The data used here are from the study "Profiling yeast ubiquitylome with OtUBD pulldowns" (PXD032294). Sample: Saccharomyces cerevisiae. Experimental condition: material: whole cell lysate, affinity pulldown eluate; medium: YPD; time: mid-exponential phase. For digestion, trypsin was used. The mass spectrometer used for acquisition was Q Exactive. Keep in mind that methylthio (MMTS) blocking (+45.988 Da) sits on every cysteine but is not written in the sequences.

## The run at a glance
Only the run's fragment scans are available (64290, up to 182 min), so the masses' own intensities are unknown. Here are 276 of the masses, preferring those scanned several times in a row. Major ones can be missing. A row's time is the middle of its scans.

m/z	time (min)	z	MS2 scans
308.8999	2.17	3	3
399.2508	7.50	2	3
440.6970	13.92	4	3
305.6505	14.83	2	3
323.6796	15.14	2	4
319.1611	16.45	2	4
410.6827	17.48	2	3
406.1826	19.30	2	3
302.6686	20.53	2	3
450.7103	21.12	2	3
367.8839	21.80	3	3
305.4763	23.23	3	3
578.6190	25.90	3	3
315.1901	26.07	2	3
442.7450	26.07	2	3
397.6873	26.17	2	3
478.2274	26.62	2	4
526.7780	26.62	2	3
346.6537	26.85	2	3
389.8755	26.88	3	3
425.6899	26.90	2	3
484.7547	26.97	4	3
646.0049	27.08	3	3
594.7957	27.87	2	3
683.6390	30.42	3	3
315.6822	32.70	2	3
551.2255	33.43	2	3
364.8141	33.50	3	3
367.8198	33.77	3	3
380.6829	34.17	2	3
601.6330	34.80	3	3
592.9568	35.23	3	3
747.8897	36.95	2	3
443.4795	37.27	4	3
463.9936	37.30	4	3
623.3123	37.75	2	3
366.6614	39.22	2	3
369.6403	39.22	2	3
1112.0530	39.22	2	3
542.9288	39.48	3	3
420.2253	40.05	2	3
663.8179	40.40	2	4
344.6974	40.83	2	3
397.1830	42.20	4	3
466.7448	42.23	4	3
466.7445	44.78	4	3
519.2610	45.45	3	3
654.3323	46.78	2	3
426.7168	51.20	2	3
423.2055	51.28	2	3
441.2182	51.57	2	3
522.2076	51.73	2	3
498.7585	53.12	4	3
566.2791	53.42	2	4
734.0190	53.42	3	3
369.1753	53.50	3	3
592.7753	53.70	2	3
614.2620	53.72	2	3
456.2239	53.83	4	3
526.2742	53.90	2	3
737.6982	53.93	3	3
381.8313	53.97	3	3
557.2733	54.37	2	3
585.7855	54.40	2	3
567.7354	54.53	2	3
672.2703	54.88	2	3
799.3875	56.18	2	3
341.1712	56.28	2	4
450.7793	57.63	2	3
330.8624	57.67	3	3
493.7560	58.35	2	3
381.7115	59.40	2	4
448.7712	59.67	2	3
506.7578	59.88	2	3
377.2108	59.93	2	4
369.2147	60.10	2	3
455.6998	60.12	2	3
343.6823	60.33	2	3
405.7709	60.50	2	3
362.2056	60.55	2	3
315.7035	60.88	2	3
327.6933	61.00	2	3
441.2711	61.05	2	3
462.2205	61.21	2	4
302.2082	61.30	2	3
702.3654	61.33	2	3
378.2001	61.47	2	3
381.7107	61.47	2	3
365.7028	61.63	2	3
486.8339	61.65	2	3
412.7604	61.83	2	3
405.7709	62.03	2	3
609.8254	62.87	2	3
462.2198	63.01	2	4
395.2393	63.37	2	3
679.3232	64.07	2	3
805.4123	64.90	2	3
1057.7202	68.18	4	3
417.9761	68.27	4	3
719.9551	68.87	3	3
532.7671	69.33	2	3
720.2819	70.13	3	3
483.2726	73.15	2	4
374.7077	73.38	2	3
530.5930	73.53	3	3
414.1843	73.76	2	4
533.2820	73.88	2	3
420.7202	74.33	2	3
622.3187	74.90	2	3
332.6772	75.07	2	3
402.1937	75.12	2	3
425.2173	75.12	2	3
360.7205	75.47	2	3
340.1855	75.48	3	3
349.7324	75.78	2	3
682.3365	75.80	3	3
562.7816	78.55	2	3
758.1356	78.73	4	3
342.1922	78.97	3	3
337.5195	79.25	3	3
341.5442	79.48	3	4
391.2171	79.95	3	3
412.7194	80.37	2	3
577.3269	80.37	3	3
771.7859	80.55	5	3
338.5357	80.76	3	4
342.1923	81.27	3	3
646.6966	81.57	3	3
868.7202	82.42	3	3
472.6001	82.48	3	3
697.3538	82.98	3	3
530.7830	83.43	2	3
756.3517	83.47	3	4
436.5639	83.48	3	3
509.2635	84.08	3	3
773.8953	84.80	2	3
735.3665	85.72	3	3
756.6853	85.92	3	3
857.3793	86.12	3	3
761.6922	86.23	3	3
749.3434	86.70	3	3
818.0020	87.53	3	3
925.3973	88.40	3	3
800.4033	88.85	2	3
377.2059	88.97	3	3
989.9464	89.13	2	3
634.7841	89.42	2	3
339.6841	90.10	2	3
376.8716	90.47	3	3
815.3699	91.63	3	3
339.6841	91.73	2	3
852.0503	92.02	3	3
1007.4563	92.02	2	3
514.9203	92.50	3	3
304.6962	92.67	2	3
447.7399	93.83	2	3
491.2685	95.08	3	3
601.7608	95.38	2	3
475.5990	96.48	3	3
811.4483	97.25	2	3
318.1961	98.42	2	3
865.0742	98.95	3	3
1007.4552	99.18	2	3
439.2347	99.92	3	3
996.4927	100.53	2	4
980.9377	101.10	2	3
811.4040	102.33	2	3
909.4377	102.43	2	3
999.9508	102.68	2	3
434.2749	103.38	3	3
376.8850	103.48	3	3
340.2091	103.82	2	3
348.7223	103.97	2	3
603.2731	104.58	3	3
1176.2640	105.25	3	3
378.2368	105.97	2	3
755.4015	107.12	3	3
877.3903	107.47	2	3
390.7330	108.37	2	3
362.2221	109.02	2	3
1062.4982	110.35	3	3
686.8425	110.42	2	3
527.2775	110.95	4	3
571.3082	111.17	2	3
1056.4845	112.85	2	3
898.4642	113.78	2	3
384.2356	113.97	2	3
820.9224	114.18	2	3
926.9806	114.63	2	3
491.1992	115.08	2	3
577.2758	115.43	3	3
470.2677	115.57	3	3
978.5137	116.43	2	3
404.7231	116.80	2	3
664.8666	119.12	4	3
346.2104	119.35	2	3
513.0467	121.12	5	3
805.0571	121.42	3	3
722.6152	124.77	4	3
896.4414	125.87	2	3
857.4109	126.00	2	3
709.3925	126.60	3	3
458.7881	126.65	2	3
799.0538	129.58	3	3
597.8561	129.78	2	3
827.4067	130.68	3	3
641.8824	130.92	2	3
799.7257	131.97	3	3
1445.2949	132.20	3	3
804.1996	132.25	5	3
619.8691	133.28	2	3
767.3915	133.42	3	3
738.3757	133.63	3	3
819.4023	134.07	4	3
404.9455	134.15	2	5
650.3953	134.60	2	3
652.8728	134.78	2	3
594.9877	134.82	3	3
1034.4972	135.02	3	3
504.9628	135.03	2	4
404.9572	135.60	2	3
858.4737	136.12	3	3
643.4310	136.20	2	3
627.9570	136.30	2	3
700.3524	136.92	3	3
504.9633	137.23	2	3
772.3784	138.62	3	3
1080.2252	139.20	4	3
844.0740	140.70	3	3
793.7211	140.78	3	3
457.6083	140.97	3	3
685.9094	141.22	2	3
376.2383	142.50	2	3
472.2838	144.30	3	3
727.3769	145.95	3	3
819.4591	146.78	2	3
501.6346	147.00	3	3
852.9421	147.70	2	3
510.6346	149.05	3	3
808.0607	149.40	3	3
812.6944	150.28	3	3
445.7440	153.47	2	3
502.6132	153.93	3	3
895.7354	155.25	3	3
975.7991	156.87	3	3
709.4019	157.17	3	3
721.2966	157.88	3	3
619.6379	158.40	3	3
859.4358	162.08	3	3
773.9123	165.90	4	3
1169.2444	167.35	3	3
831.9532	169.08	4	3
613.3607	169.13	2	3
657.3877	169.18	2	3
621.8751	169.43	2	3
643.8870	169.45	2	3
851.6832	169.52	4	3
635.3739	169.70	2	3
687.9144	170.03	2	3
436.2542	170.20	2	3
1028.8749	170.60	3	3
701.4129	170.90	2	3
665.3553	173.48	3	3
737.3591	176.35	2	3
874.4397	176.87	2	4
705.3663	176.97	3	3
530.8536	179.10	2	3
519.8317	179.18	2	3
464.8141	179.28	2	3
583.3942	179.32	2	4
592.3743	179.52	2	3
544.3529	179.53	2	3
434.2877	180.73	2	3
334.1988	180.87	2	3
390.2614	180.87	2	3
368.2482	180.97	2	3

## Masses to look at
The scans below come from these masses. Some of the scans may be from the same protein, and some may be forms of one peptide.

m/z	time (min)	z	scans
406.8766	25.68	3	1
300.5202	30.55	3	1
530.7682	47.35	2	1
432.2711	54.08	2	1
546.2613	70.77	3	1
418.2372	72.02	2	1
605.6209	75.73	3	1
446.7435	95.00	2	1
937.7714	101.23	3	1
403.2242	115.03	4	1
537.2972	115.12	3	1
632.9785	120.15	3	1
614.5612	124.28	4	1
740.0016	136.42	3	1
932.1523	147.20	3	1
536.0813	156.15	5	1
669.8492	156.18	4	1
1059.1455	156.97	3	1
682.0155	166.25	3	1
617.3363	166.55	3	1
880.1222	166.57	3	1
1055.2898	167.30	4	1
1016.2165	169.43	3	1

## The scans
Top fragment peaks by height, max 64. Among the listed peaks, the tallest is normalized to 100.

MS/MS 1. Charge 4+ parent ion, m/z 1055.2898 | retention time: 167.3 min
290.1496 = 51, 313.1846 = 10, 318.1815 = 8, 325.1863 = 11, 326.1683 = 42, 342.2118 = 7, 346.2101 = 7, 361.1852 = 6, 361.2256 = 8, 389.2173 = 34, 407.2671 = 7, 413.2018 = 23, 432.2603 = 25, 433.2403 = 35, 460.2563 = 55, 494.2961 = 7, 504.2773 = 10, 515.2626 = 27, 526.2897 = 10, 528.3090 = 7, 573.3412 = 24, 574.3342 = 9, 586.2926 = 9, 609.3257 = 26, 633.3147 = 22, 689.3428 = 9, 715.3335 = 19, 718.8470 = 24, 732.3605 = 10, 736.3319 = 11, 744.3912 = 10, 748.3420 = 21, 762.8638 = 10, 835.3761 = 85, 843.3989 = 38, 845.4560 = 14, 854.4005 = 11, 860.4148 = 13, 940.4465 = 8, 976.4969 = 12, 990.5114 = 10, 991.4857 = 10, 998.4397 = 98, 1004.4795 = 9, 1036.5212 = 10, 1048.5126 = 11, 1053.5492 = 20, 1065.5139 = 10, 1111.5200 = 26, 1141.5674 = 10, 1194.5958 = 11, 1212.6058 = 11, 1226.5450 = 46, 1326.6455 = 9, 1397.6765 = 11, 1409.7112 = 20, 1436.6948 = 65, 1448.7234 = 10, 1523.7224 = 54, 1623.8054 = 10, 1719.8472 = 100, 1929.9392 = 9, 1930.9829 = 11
ID: unassigned

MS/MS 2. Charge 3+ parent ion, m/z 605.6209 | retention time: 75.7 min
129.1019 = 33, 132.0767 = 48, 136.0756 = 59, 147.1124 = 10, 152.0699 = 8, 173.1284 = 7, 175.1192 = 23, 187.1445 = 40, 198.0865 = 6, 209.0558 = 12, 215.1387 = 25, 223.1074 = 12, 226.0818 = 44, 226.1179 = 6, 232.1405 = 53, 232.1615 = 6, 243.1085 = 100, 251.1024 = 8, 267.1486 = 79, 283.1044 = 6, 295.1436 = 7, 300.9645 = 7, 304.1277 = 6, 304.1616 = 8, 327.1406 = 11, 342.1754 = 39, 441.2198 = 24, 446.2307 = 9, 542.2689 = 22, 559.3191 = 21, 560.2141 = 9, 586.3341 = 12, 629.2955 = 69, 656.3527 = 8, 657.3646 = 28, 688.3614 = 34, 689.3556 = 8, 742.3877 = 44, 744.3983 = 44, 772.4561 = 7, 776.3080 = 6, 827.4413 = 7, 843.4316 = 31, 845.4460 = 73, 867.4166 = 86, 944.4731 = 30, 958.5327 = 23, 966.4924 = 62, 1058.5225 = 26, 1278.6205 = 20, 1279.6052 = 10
ID: FFNQGYNTTLSTHER
Reliability: 0.99
Next best: none in contention
Protein: Serine/threonine-protein kinase KSP1 (KSP1, P38691)
Peak assignments: 175.1192: y1, 304.1616: y2, 441.2198: y3, 542.2689: y4, 629.2955: y5, 742.3877: y6, 843.4316: y7, 944.4731: y8, 1058.5225: y9, 295.1436: b2, 267.1486: a2, 136.0756: Imm-Y
Probable second peptide in the scan: YSITSASLNPR, charge 2, m/z 604.82; its peaks: 251.1024: b2, 586.3341: y5, 657.3646: y6, 744.3983: y7, 845.4460: y8, 958.5327: y9

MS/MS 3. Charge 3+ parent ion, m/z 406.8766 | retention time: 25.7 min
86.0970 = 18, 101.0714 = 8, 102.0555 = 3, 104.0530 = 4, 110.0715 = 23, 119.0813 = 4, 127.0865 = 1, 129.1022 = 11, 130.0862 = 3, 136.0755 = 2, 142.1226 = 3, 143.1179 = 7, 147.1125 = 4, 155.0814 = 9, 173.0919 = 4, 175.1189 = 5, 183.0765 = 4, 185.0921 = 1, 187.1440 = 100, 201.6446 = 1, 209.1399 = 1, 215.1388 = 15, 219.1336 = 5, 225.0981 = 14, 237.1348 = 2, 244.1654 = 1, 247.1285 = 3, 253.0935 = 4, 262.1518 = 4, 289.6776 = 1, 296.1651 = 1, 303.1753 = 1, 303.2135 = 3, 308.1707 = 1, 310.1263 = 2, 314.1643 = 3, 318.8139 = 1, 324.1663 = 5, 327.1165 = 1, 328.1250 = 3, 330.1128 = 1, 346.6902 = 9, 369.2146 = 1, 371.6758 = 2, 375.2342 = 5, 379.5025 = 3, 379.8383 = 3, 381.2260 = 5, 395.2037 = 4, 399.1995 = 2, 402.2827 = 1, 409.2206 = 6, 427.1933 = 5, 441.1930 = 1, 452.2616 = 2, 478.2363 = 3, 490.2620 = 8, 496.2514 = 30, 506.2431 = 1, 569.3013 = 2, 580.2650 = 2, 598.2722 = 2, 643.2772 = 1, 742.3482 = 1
ID: MEKSPEDVKR
Reliability: 0.85
Next best: none in contention
Protein: Translation initiation factor RLI1 (RLI1, Q03195)
Peak assignments: 175.1189: y1, 303.2135: y2, 402.2827: y3, 201.6446: y3++, 102.0555: Imm-E, 104.0530: Imm-M

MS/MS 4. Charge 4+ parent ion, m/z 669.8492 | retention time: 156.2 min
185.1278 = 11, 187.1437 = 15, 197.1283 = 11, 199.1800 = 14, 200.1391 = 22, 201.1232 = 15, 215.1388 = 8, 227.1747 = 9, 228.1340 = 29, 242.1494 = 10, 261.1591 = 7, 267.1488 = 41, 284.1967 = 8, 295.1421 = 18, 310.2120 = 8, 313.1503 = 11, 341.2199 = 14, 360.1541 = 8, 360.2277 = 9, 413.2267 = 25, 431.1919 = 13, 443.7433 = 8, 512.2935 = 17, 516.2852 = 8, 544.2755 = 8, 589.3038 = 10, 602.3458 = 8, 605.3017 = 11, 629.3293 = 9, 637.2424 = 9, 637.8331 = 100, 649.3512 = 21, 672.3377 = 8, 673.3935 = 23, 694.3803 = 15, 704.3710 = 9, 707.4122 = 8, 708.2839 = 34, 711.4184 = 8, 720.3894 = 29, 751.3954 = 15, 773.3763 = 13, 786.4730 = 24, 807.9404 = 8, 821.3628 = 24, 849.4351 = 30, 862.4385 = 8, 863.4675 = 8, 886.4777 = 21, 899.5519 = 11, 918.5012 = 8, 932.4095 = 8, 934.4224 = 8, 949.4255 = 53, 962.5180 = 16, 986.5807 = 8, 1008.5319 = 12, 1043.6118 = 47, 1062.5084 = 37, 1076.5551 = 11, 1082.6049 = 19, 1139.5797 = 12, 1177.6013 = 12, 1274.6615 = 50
ID: KCPFDAIQIINLPTNLEAHVTHR
Reliability: 0.99
Next best: none in contention
Protein: Translation initiation factor RLI1 (RLI1, Q03195)
Peak assignments: 413.2267: y3, 512.2935: y4, 649.3512: y5, 720.3894: y6, 849.4351: y7, 962.5180: y8, 1076.5551: y9, 1177.6013: y10, 589.3038: y10++, 1274.6615: y11, 637.8331: y11++, 694.3803: y12++, 751.3954: y13++, 807.9404: y14++, 637.2424: b5, 708.2839: b6, 821.3628: b7, 949.4255: b8, 1062.5084: b9, 629.3293: y11-NH3++, 932.4095: b8-NH3, 185.1278: internal AI, 199.1800: internal II-CO, 200.1391: internal IN-CO, 201.1232: internal VT, 227.1747: internal II, 228.1340: internal IN, 242.1494: internal IQ, 295.1421: internal PTN-H2O, 313.1503: internal PTN, 341.2199: internal IIN, 360.1541: internal PFD, 431.1919: internal PFDA, 544.2755: internal PFDAI, 672.3377: internal PFDAIQ

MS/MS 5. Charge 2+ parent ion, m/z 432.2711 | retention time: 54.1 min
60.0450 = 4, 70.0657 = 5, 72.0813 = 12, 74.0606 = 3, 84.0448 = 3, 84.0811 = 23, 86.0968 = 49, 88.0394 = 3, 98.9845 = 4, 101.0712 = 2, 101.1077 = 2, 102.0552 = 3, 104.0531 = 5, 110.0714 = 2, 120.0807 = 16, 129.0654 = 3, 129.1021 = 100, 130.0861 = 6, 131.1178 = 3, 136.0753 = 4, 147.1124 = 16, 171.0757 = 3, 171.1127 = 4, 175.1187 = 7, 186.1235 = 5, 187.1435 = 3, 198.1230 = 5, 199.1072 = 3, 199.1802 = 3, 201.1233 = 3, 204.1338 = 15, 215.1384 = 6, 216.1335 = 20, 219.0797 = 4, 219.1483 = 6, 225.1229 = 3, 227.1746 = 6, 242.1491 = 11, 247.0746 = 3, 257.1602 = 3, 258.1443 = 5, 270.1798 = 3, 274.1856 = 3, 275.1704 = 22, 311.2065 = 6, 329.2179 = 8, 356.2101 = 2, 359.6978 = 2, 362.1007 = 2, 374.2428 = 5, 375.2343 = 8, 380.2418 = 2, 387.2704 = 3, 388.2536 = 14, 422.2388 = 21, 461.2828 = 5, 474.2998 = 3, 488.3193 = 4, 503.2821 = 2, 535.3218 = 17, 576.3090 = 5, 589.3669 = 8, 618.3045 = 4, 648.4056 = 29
ID: KSLLGAFK
Reliability: 0.90
Next best: none in contention
Protein: Guanine nucleotide exchange factor subunit RGP1 (RGP1, P16664)
Peak assignments: 147.1124: y1, 422.2388: y4, 535.3218: y5, 648.4056: y6, 216.1335: b2, 329.2179: b3, 129.1021: y1-H2O, 130.0861: y1-NH3, 198.1230: b2-H2O, 199.1072: b2-NH3, 311.2065: b3-H2O, 101.1077: a1, 242.1491: internal LGA, 60.0450: Imm-S, 84.0811: Imm-K-NH3, 86.0968: Imm-L/I, 120.0807: Imm-F

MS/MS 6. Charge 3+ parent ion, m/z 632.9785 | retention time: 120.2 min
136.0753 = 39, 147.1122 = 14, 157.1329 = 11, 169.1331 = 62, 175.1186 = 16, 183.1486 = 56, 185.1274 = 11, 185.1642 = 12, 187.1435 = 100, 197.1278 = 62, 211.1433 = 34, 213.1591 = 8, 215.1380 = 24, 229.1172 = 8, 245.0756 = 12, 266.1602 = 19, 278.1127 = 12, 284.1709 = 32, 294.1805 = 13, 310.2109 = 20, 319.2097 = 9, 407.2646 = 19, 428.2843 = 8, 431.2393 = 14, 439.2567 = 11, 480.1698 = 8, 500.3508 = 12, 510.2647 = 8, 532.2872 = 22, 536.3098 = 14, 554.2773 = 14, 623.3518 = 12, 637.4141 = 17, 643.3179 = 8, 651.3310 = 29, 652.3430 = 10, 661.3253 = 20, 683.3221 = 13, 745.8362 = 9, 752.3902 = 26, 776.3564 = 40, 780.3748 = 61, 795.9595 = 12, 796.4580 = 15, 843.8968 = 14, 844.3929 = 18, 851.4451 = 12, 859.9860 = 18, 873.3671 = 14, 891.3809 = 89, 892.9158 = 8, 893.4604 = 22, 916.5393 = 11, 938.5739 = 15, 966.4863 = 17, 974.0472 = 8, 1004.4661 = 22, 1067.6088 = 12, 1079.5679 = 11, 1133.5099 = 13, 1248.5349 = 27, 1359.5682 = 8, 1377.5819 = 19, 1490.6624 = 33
ID: LPPVLEDEIDDETFHK
Reliability: 0.99
Next best: none in contention
Protein: CAAX prenyl protease 1 (STE24, P47154)
Peak assignments: 147.1122: y1, 284.1709: y2, 431.2393: y3, 532.2872: y4, 661.3253: y5, 776.3564: y6, 891.3809: y7, 1004.4661: y8, 1133.5099: y9, 1248.5349: y10, 1377.5819: y11, 1490.6624: y12, 745.8362: y12++, 843.8968: y14++, 211.1433: b2, 407.2646: b4, 893.4604: b8, 266.1602: y2-H2O, 643.3179: y5-H2O, 873.3671: y7-H2O, 1359.5682: y11-H2O, 183.1486: a2, 294.1805: internal PPV, 310.2109: internal PVL, 439.2567: internal PVLE, 536.3098: internal PPVLE, 554.2773: internal PVLED, 651.3310: internal PPVLED, 683.3221: internal PVLEDE, 844.3929: y14++ iso1

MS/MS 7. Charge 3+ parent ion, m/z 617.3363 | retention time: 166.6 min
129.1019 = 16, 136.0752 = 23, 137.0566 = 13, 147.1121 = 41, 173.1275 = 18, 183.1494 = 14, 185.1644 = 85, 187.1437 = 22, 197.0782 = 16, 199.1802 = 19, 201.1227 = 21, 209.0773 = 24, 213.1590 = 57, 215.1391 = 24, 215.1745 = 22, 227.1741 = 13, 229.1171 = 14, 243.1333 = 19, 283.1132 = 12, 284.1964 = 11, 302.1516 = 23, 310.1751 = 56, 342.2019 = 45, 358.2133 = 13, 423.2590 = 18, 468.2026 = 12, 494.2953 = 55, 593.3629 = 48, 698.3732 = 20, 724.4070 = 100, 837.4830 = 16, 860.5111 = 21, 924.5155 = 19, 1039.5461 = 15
ID: VIELQDLDSLMVALYK
Reliability: 0.99
Next best: none in contention
Protein: 3',5'-cyclic-nucleotide phosphodiesterase 2 (PDE2, P06776)
Peak assignments: 147.1121: y1, 310.1751: y2, 423.2590: y3, 494.2953: y4, 593.3629: y5, 724.4070: y6, 837.4830: y7, 924.5155: y8, 1039.5461: y9, 213.1590: b2, 342.2019: b3, 698.3732: b6, 129.1019: y1-H2O, 185.1644: a2, 173.1275: internal SL-CO, 201.1227: internal SL, 215.1391: internal IE-CO, 229.1171: internal DL, 243.1333: internal IE, 284.1964: internal VAL, 302.1516: internal MVA, 136.0752: Imm-Y

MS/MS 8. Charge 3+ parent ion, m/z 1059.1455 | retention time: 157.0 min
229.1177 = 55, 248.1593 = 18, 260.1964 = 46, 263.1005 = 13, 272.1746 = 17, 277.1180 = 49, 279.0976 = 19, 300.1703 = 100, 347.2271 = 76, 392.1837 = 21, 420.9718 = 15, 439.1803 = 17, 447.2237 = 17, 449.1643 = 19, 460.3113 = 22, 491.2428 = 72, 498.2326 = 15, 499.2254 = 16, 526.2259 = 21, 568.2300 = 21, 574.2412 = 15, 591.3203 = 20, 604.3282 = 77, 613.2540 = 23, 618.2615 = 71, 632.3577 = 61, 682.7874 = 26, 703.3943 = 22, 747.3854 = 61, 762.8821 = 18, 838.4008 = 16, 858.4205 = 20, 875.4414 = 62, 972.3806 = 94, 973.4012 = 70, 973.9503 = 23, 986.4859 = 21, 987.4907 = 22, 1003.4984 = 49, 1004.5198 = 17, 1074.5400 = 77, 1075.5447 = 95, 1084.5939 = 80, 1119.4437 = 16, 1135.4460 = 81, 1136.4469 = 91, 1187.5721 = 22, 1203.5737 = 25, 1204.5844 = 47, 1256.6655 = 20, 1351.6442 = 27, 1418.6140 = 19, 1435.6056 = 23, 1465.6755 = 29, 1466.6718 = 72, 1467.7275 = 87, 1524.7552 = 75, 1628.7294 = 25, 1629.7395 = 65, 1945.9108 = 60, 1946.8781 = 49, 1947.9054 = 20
ID: SPQNADTEEYVEALYDFEAQQDGDLSLK
Reliability: 0.99
Next best: none in contention
Protein: LAS seventeen-binding protein 1 (LSB1, P53281)
Peak assignments: 260.1964: y2, 347.2271: y3, 460.3113: y4, 632.3577: y6, 747.3854: y7, 875.4414: y8, 1003.4984: y9, 1074.5400: y10, 1203.5737: y11, 1465.6755: y13, 1628.7294: y14, 498.2326: b5, 613.2540: b6, 972.3806: b9, 1135.4460: b10, 858.4205: y8-NH3, 986.4859: y9-NH3, 526.2259: internal PQNAD, 987.4907: y9-NH3 iso1, 1075.5447: y10 iso1, 1136.4469: b10 iso1

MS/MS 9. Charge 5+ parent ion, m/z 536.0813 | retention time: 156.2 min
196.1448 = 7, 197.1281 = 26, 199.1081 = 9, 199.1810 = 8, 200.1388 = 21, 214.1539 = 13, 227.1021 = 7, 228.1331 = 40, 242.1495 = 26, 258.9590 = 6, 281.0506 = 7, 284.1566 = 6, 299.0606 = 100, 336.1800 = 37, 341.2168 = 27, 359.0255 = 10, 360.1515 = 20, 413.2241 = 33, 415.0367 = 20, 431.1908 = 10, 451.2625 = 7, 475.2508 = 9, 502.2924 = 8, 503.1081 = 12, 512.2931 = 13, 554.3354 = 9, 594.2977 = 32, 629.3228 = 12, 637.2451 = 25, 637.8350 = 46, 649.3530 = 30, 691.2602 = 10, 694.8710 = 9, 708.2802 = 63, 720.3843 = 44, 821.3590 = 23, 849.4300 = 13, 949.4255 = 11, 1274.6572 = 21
Same neutral mass as scan 4, in a different charge state and at about the same time. Shared peaks include that scan's b8, y3, y4, y5, y6, y7, y11 and y11++.
ID: KCPFDAIQIINLPTNLEAHVTHR
Reliability: 0.90
Next best: none in contention
Protein: Translation initiation factor RLI1 (RLI1, Q03195)
Peak assignments: 413.2241: y3, 512.2931: y4, 649.3530: y5, 720.3843: y6, 849.4300: y7, 1274.6572: y11, 637.8350: y11++, 637.2451: b5, 708.2802: b6, 821.3590: b7, 949.4255: b8, 629.3228: y11-NH3++, 691.2602: b6-NH3, 199.1081: internal PT, 200.1388: internal IN-CO, 214.1539: internal IQ-CO, 228.1331: internal IN, 242.1495: internal IQ, 341.2168: internal IIN, 360.1515: internal PFD, 431.1908: internal PFDA

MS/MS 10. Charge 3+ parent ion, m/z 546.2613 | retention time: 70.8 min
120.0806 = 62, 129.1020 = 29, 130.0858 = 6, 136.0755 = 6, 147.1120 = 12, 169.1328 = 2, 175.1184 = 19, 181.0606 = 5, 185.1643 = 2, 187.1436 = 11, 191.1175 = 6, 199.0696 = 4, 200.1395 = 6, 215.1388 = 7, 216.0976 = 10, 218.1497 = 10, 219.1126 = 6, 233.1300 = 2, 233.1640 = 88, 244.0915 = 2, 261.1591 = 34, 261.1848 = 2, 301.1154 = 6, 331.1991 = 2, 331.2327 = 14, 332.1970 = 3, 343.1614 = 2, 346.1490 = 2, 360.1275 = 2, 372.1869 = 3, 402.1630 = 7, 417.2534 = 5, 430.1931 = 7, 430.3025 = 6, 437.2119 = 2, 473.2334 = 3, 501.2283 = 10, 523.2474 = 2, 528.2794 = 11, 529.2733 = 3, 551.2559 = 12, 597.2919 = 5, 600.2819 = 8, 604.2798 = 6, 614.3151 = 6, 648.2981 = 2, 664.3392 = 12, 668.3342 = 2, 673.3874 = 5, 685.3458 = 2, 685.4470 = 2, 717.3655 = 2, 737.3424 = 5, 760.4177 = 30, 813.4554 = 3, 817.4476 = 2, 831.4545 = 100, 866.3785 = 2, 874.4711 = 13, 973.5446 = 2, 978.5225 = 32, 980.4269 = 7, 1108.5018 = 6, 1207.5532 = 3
ID: SQTIVQNEHYFDR
Reliability: 0.99
Next best: none in contention
Protein: 3',5'-cyclic-nucleotide phosphodiesterase 2 (PDE2, P06776)
Peak assignments: 175.1184: y1, 437.2119: y3, 219.1126: y3++, 600.2819: y4, 737.3424: y5, 866.3785: y6, 980.4269: y7, 1108.5018: y8, 1207.5532: y9, 604.2798: y9++, 216.0976: b2, 199.0696: b2-NH3, 120.0806: Imm-F, 136.0755: Imm-Y

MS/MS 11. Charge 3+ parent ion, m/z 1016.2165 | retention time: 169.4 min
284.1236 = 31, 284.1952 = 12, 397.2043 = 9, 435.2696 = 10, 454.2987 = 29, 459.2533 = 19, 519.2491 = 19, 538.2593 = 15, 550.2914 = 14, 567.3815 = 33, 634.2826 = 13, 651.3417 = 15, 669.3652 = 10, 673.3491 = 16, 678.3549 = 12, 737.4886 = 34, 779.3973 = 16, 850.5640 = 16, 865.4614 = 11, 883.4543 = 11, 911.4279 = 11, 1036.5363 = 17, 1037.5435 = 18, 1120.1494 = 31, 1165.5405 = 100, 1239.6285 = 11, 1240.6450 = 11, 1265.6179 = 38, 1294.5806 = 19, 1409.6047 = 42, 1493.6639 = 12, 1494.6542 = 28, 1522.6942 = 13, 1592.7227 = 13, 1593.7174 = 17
ID: VAIVLALGIPADIYLIDEPSAYLDSEQR picked at isotope +2
Reliability: 0.90
Next best: none in contention
Protein: Translation initiation factor RLI1 (RLI1, Q03195)
Peak assignments: 519.2491: y4, 634.2826: y5, 1165.5405: y10, 1294.5806: y11, 1409.6047: y12, 1522.6942: y13, 1239.6285: y22++, 284.1952: b3, 567.3815: b6, 737.4886: b8, 850.5640: b9, 284.1236: internal PAD, 397.2043: internal IPAD, 673.3491: internal PADIYL

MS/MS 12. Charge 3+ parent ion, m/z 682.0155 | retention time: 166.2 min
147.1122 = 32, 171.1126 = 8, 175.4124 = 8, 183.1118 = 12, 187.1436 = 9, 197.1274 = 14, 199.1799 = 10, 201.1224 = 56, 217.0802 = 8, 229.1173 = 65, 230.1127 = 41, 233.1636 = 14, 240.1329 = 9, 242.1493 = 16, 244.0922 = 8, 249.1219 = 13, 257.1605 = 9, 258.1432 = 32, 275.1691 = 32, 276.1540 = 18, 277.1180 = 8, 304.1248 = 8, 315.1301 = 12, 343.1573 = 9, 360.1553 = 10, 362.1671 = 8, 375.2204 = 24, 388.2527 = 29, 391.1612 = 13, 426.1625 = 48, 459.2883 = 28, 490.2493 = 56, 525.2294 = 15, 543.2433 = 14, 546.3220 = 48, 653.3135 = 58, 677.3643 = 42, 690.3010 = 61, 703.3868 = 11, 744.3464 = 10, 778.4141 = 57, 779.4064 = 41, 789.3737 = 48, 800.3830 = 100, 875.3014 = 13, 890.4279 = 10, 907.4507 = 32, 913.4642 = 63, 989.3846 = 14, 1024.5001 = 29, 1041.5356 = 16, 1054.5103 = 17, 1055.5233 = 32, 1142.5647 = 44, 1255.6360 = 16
ID: VEAGADFVITQLFYDVEK
Reliability: 0.99
Next best: none in contention
Protein: Methylenetetrahydrofolate reductase 1 (MET12, P46151)
Peak assignments: 147.1122: y1, 276.1540: y2, 375.2204: y3, 490.2493: y4, 653.3135: y5, 800.3830: y6, 913.4642: y7, 1041.5356: y8, 1142.5647: y9, 1255.6360: y10, 229.1173: b2, 543.2433: b6, 690.3010: b7, 789.3737: b8, 258.1432: y2-H2O, 1024.5001: y8-NH3, 525.2294: b6-H2O, 201.1224: a2, 230.1127: internal TQ, 242.1493: internal QL, 244.0922: internal GAD, 315.1301: internal AGAD, 362.1671: internal DFV, 391.1612: internal GADF, 426.1625: internal FYD
Probable second peptide in the scan: FGYTCEQLFETMSALQK, charge 3, m/z 681.31; its peaks: 275.1691: y2, 388.2527: y3, 459.2883: y4, 546.3220: y5, 677.3643: y6, 778.4141: y7, 875.3014: b7, 907.4507: y8

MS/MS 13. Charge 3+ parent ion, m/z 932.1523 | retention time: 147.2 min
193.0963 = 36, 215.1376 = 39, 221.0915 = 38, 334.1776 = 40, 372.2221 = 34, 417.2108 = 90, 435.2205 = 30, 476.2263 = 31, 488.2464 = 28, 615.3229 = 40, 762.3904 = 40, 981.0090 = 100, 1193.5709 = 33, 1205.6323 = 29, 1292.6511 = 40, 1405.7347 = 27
ID: GYLTLASQPATNATLSSDKIFGWGPAK
Reliability: 0.90
Next best: none in contention
Protein: Methylenetetrahydrofolate reductase 1 (MET12, P46151)
Peak assignments: 372.2221: y4, 615.3229: y6, 762.3904: y7, 1205.6323: y11, 1292.6511: y12, 1405.7347: y13, 981.0090: y19++, 221.0915: b2, 334.1776: b3, 435.2205: b4, 417.2108: b4-H2O, 193.0963: a2, 215.1376: internal LT

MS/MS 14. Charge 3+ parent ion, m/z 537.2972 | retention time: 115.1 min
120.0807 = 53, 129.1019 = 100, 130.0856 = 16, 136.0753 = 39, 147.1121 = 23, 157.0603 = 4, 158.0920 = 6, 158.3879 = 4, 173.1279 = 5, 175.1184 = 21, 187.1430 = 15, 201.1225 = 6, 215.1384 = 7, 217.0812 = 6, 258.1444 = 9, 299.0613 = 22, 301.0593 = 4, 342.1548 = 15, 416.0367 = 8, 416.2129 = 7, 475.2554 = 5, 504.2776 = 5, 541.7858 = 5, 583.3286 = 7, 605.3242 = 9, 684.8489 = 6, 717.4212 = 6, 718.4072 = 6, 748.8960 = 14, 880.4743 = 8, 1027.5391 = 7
ID: IKGFHFYTLNLEK
Reliability: 0.99
Next best: none in contention
Protein: Methylenetetrahydrofolate reductase 1 (MET12, P46151)
Peak assignments: 147.1121: y1, 880.4743: y7, 1027.5391: y8, 684.8489: y11++, 748.8960: y12++, 583.3286: b5, 129.1019: y1-H2O, 130.0856: y1-NH3, 258.1444: y2-H2O, 187.1430: internal TL-CO, 215.1384: internal TL, 342.1548: internal GFH, 120.0807: Imm-F, 136.0753: Imm-Y

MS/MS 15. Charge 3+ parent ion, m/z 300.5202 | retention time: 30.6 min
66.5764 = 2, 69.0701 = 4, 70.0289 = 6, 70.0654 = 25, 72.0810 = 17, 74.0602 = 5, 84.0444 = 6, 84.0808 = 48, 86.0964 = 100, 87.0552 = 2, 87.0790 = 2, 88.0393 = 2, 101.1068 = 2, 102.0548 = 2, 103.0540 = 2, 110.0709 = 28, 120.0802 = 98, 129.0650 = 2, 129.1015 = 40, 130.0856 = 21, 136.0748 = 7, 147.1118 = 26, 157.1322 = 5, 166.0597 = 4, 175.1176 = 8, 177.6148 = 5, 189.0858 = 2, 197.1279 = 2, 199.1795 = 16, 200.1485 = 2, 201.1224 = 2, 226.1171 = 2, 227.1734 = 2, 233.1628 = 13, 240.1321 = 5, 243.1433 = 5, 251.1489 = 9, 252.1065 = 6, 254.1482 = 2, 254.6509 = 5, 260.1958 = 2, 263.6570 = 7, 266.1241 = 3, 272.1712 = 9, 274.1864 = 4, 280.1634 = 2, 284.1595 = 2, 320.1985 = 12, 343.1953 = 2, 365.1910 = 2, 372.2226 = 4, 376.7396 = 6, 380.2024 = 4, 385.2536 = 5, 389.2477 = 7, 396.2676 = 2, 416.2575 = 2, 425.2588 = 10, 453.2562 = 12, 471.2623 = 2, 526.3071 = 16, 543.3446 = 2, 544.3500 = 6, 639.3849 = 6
ID: FILHNKK
Reliability: 0.99
Next best: none in contention
Protein: Translation initiation factor RLI1 (RLI1, Q03195)
Peak assignments: 147.1118: y1, 74.0602: y1++, 389.2477: y3, 526.3071: y4, 263.6570: y4++, 639.3849: y5, 320.1985: y5++, 376.7396: y6++, 129.1015: y1-H2O, 130.0856: y1-NH3, 372.2226: y3-NH3, 233.1628: a2, 199.1795: internal IL-CO, 227.1734: internal IL, 243.1433: internal NK, 251.1489: internal LH, 252.1065: internal HN, 365.1910: internal LHN, 380.2024: internal HNK, 84.0808: Imm-K-NH3, 86.0964: Imm-L/I, 87.0552: Imm-N, 101.1068: Imm-K, 110.0709: Imm-H, 120.0802: Imm-F

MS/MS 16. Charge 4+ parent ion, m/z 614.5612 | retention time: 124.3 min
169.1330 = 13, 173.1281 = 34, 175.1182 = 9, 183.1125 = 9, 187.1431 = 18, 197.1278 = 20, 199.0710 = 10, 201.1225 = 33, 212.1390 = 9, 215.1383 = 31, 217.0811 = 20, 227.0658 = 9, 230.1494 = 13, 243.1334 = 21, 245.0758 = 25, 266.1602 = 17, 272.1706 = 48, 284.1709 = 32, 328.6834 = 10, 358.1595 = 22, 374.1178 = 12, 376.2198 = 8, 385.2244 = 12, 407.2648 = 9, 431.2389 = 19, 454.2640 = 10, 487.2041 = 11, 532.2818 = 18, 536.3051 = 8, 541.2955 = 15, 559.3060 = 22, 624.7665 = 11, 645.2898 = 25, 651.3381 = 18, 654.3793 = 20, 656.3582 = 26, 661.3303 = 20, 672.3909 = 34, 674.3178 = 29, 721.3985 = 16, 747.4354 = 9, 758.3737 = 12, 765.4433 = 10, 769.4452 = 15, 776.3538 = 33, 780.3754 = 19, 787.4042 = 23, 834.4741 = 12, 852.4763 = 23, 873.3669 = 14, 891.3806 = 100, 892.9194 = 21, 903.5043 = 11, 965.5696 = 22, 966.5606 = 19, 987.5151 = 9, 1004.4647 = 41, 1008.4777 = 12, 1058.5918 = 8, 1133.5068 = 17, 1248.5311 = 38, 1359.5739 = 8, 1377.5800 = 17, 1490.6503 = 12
Against scan 6, the neutral mass is about 558.30 Da heavier. Shared peaks include scan 6's y5, y6, y7, y8, y9, y10, y11 and y12. Shifted by that mass: that scan's b2 to 769.4452 (b7 here), b4 to 965.5696 (b9 here).
ID: LSETKLPPVLEDEIDDETFHK
Reliability: 0.99
Next best: none in contention
Protein: CAAX prenyl protease 1 (STE24, P47154)
Peak assignments: 284.1709: y2, 431.2389: y3, 532.2818: y4, 661.3303: y5, 776.3538: y6, 891.3806: y7, 1004.4647: y8, 1133.5068: y9, 1248.5311: y10, 624.7665: y10++, 1377.5800: y11, 1490.6503: y12, 201.1225: b2, 559.3060: b5, 672.3909: b6, 769.4452: b7, 385.2244: b7++, 965.5696: b9, 266.1602: y2-H2O, 873.3669: y7-H2O, 1359.5739: y11-H2O, 183.1125: b2-H2O, 541.2955: b5-H2O, 654.3793: b6-H2O, 376.2198: b7-H2O++, 173.1281: a2, 169.1330: internal PV-CO, 197.1278: internal PV, 199.0710: internal SE-H2O, 212.1390: internal TK-H2O, 215.1383: internal LE-CO, 217.0811: internal SE, 227.0658: internal ED-H2O, 230.1494: internal TK, 243.1334: internal LE, 245.0758: internal ED, 358.1595: internal LED, 374.1178: internal EDE, 407.2648: internal LPPV, 487.2041: internal LEDE, 536.3051: internal PPVLE

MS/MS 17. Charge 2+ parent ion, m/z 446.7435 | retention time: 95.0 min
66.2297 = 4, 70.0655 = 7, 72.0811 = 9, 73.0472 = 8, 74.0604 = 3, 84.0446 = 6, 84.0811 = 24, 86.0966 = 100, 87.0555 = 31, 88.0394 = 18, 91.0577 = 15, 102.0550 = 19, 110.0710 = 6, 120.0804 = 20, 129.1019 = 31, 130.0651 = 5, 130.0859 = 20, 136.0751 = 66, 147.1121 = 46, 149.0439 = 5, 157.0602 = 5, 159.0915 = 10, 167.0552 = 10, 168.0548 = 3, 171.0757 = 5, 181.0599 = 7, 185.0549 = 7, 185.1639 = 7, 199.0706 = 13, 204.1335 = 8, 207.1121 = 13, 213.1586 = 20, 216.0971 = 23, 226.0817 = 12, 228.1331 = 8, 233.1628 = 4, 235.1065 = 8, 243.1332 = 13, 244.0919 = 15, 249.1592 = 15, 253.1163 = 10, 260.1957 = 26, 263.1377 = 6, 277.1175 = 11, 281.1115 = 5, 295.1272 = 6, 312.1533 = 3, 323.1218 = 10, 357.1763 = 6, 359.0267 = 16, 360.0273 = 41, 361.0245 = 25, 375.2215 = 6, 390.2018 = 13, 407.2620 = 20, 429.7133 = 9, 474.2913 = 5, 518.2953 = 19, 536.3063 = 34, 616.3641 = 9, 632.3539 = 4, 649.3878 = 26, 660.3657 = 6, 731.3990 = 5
ID: NELEFLK
Reliability: 0.99
Next best: none in contention
Protein: LAS seventeen-binding protein 1 (LSB1, P53281)
Peak assignments: 147.1121: y1, 260.1957: y2, 407.2620: y3, 536.3063: y4, 649.3878: y5, 244.0919: b2, 357.1763: b3, 129.1019: y1-H2O, 130.0859: y1-NH3, 518.2953: y4-H2O, 226.0817: b2-H2O, 87.0555: a1, 216.0971: a2, 243.1332: internal EL, 277.1175: internal EF, 390.2018: internal LEF, 84.0446: Imm-E-H2O, 84.0811: Imm-K-NH3, 86.0966: Imm-L/I, 102.0550: Imm-E, 120.0804: Imm-F

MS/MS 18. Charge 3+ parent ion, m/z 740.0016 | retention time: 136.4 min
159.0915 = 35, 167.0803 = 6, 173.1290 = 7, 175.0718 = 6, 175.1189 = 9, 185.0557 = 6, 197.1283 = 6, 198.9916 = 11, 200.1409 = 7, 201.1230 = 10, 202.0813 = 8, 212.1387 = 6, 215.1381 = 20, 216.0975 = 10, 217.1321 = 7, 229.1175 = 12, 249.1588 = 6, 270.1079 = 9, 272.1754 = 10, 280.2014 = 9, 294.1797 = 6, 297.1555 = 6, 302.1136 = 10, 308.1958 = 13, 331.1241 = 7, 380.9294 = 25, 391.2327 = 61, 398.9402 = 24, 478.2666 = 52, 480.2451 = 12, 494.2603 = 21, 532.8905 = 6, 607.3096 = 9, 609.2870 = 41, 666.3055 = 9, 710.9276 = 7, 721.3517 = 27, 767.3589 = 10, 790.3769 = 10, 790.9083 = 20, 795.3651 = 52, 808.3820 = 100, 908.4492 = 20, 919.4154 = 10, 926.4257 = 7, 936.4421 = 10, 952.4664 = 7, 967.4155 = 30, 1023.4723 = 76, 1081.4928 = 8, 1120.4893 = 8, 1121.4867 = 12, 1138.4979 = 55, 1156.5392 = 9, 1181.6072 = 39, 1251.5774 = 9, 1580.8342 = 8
ID: GDPPIGEDWLDSQSNESPFK
Reliability: 0.99
Next best: none in contention
Protein: Methylenetetrahydrofolate reductase 1 (MET12, P46151)
Peak assignments: 294.1797: y2, 391.2327: y3, 478.2666: y4, 607.3096: y5, 721.3517: y6, 808.3820: y7, 936.4421: y8, 1023.4723: y9, 1138.4979: y10, 1251.5774: y11, 926.4257: y16++, 270.1079: b3, 480.2451: b5, 666.3055: b7, 967.4155: b9, 790.3769: y7-H2O, 919.4154: y8-NH3, 1120.4893: y10-H2O, 201.1230: internal LD-CO, 202.0813: internal SN, 216.0975: internal SQ, 229.1175: internal LD, 302.1136: internal DW, 308.1958: internal PPI, 331.1241: internal DSQ, 494.2603: internal PPIGE, 609.2870: internal PPIGED, 159.0915: Imm-W

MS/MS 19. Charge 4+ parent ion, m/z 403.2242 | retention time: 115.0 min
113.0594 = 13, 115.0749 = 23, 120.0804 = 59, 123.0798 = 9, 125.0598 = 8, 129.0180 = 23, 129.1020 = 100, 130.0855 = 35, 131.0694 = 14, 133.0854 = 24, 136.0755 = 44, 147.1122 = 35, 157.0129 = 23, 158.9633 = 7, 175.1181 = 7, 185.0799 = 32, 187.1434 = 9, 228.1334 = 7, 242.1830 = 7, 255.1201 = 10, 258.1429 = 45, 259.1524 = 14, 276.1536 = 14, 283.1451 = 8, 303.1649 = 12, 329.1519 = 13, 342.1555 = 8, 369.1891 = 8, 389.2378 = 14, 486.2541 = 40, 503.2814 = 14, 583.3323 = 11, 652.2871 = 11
ID: IKGFHFYTLNLEK
Reliability: 0.99
Next best: none in contention
Protein: Methylenetetrahydrofolate reductase 1 (MET12, P46151)
Peak assignments: 147.1122: y1, 276.1536: y2, 389.2378: y3, 503.2814: y4, 242.1830: b2, 583.3323: b5, 129.1020: y1-H2O, 130.0855: y1-NH3, 258.1429: y2-H2O, 486.2541: y4-NH3, 228.1334: internal LN, 342.1555: internal GFH, 120.0804: Imm-F, 136.0755: Imm-Y

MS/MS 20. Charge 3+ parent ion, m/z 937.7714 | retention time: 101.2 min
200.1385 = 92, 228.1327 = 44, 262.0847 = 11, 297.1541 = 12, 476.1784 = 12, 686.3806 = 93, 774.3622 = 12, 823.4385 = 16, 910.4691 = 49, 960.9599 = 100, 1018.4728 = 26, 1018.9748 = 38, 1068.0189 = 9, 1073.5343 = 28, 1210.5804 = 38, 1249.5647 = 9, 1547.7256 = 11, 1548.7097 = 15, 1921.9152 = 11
ID: NLSTM[Oxidation]NVDPLYSSYHYSHPTLAER
Reliability: 0.90
Next best: none in contention
Protein: CAAX prenyl protease 1 (STE24, P47154)
Peak assignments: 686.3806: y6, 823.4385: y7, 910.4691: y8, 1073.5343: y9, 1210.5804: y10, 1547.7256: y13, 774.3622: y13++, 960.9599: y16++, 1018.4728: y17++, 1068.0189: y18++, 228.1327: b2, 297.1541: b3-H2O, 200.1385: a2, 262.0847: internal M[Oxidation]N, 476.1784: internal M[Oxidation]NVD, 1018.9748: y17++ iso1

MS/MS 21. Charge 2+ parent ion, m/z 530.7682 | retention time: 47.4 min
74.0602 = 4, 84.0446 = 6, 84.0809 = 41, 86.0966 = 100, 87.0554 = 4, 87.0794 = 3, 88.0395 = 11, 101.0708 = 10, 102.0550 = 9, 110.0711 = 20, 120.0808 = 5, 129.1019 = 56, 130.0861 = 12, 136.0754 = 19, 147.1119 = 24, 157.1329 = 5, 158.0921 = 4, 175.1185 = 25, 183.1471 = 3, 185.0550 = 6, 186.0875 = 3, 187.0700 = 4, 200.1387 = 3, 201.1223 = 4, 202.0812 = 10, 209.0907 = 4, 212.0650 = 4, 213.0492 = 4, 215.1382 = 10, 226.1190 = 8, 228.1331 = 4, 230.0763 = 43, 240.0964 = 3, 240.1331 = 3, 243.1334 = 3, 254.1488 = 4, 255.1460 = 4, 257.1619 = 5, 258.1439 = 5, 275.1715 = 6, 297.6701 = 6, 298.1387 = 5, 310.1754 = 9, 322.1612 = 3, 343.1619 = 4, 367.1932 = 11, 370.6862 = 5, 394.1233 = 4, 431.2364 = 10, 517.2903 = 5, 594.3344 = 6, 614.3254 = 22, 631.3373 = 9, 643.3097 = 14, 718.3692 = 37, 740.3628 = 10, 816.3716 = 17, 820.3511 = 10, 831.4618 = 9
ID: DNISNLEQK
Reliability: 0.99
Next best: none in contention
Protein: Guanine nucleotide exchange factor subunit RGP1 (RGP1, P16664)
Peak assignments: 147.1119: y1, 275.1715: y2, 517.2903: y4, 631.3373: y5, 718.3692: y6, 831.4618: y7, 230.0763: b2, 343.1619: b3, 129.1019: y1-H2O, 130.0861: y1-NH3, 257.1619: y2-H2O, 258.1439: y2-NH3, 212.0650: b2-H2O, 213.0492: b2-NH3, 88.0395: a1, 202.0812: a2, 200.1387: internal NI-CO, 201.1223: internal IS, 215.1382: internal LE-CO, 228.1331: internal NI, 243.1334: internal LE, 84.0446: Imm-E-H2O, 84.0809: Imm-K-NH3, 86.0966: Imm-L/I, 87.0554: Imm-N, 101.0708: Imm-Q, 102.0550: Imm-E

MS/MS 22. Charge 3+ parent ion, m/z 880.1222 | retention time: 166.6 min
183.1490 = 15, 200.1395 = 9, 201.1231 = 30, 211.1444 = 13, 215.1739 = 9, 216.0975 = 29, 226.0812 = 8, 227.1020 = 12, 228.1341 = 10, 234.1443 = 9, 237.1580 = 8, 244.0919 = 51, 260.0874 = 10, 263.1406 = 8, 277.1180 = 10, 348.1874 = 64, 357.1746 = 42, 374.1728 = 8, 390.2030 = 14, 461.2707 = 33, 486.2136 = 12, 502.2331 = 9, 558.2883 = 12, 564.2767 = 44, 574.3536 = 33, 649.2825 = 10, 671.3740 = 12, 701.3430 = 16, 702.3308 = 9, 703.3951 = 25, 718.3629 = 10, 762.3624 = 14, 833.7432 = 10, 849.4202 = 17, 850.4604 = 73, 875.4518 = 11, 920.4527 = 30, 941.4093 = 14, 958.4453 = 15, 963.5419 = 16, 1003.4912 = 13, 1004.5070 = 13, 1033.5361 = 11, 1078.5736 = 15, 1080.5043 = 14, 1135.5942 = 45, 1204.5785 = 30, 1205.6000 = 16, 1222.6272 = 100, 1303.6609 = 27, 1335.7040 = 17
ID: NELEFLKESNVISGDIFELINSK
Reliability: 0.99
Next best: none in contention
Protein: LAS seventeen-binding protein 1 (LSB1, P53281)
Peak assignments: 234.1443: y2, 348.1874: y3, 461.2707: y4, 574.3536: y5, 703.3951: y6, 850.4604: y7, 963.5419: y8, 1078.5736: y9, 1135.5942: y10, 1222.6272: y11, 1335.7040: y12, 244.0919: b2, 357.1746: b3, 486.2136: b4, 1003.4912: b8, 1204.5785: b10, 1303.6609: b11, 1205.6000: y11-NH3, 226.0812: b2-H2O, 216.0975: a2, 200.1395: internal IN-CO, 201.1231: internal IS, 228.1341: internal IN, 260.0874: internal SGD, 277.1180: internal EF, 390.2030: internal LEF

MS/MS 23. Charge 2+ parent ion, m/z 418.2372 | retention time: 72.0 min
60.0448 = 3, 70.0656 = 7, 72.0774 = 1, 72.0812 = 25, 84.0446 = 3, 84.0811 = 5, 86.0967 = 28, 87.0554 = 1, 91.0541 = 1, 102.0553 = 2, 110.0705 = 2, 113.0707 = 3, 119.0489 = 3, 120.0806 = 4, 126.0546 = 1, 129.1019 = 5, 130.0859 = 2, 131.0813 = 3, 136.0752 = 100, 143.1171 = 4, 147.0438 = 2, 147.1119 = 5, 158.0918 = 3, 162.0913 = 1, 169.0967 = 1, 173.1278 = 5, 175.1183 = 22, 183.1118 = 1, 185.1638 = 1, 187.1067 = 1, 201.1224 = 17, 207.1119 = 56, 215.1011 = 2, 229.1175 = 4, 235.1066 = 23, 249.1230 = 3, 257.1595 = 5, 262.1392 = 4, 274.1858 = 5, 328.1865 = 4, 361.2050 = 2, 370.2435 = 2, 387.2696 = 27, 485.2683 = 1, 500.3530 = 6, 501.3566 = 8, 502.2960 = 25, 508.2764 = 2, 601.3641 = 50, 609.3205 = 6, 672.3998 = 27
ID: YAVDLVR
Reliability: 0.99
Next best: none in contention
Protein: Methylenetetrahydrofolate reductase 1 (MET12, P46151)
Peak assignments: 175.1183: y1, 274.1858: y2, 387.2696: y3, 502.2960: y4, 601.3641: y5, 672.3998: y6, 235.1066: b2, 158.0918: y1-NH3, 257.1595: y2-NH3, 370.2435: y3-NH3, 485.2683: y4-NH3, 207.1119: a2, 187.1067: internal VD-CO, 201.1224: internal DL-CO, 215.1011: internal VD, 229.1175: internal DL, 328.1865: internal VDL, 72.0812: Imm-V, 86.0967: Imm-L/I, 136.0752: Imm-Y

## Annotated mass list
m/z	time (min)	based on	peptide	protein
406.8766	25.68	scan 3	MEKSPEDVKR	RLI1
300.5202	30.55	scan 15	FILHNKK	RLI1
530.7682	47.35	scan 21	DNISNLEQK	RGP1
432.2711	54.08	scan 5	KSLLGAFK	RGP1
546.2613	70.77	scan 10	SQTIVQNEHYFDR	PDE2
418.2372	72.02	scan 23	YAVDLVR	MET12
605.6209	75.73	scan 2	FFNQGYNTTLSTHER	KSP1
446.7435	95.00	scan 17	NELEFLK	LSB1
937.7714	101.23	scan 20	NLSTM[Oxidation]NVDPLYSSYHYSHPTLAER	STE24
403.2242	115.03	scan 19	IKGFHFYTLNLEK	MET12
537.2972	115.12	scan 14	IKGFHFYTLNLEK	MET12
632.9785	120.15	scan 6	LPPVLEDEIDDETFHK	STE24
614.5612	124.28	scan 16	LSETKLPPVLEDEIDDETFHK	STE24
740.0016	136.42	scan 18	GDPPIGEDWLDSQSNESPFK	MET12
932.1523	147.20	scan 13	GYLTLASQPATNATLSSDKIFGWGPAK	MET12
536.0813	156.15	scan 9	KCPFDAIQIINLPTNLEAHVTHR	RLI1
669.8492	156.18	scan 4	KCPFDAIQIINLPTNLEAHVTHR	RLI1
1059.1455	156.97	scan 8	SPQNADTEEYVEALYDFEAQQDGDLSLK	LSB1
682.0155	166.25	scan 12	VEAGADFVITQLFYDVEK	MET12
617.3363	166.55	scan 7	VIELQDLDSLMVALYK	PDE2
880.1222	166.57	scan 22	NELEFLKESNVISGDIFELINSK	LSB1
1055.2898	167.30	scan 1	not assigned	-
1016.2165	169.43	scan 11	VAIVLALGIPADIYLIDEPSAYLDSEQR picked at isotope +2	RLI1

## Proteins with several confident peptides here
- Scans 3, 4, 9, 11 and 15: 4 peptides of Translation initiation factor RLI1 (RLI1, Q03195). These scans cover residues 64-86, 195-204, 476-503 and 513-519 of its 608 residues.
- Scans 5 and 21: 2 peptides of Guanine nucleotide exchange factor subunit RGP1 (RGP1, P16664). These scans cover residues 87-94 and 455-463 of its 663 residues.
- Scans 6, 16 and 20: 3 peptides of CAAX prenyl protease 1 (STE24, P47154). These scans cover residues 41-61 and 417-440 of its 453 residues.
- Scans 7 and 10: 2 peptides of 3',5'-cyclic-nucleotide phosphodiesterase 2 (PDE2, P06776). These scans cover residues 15-43 of its 526 residues.
- Scans 8, 17 and 22: 3 peptides of LAS seventeen-binding protein 1 (LSB1, P53281). These scans cover residues 15-37 and 48-75 of its 241 residues.
- Scans 12, 13, 14, 18, 19 and 23: 5 peptides of Methylenetetrahydrofolate reductase 1 (MET12, P46151). These scans cover residues 109-135, 179-196, 280-292 and 494-520 of its 657 residues.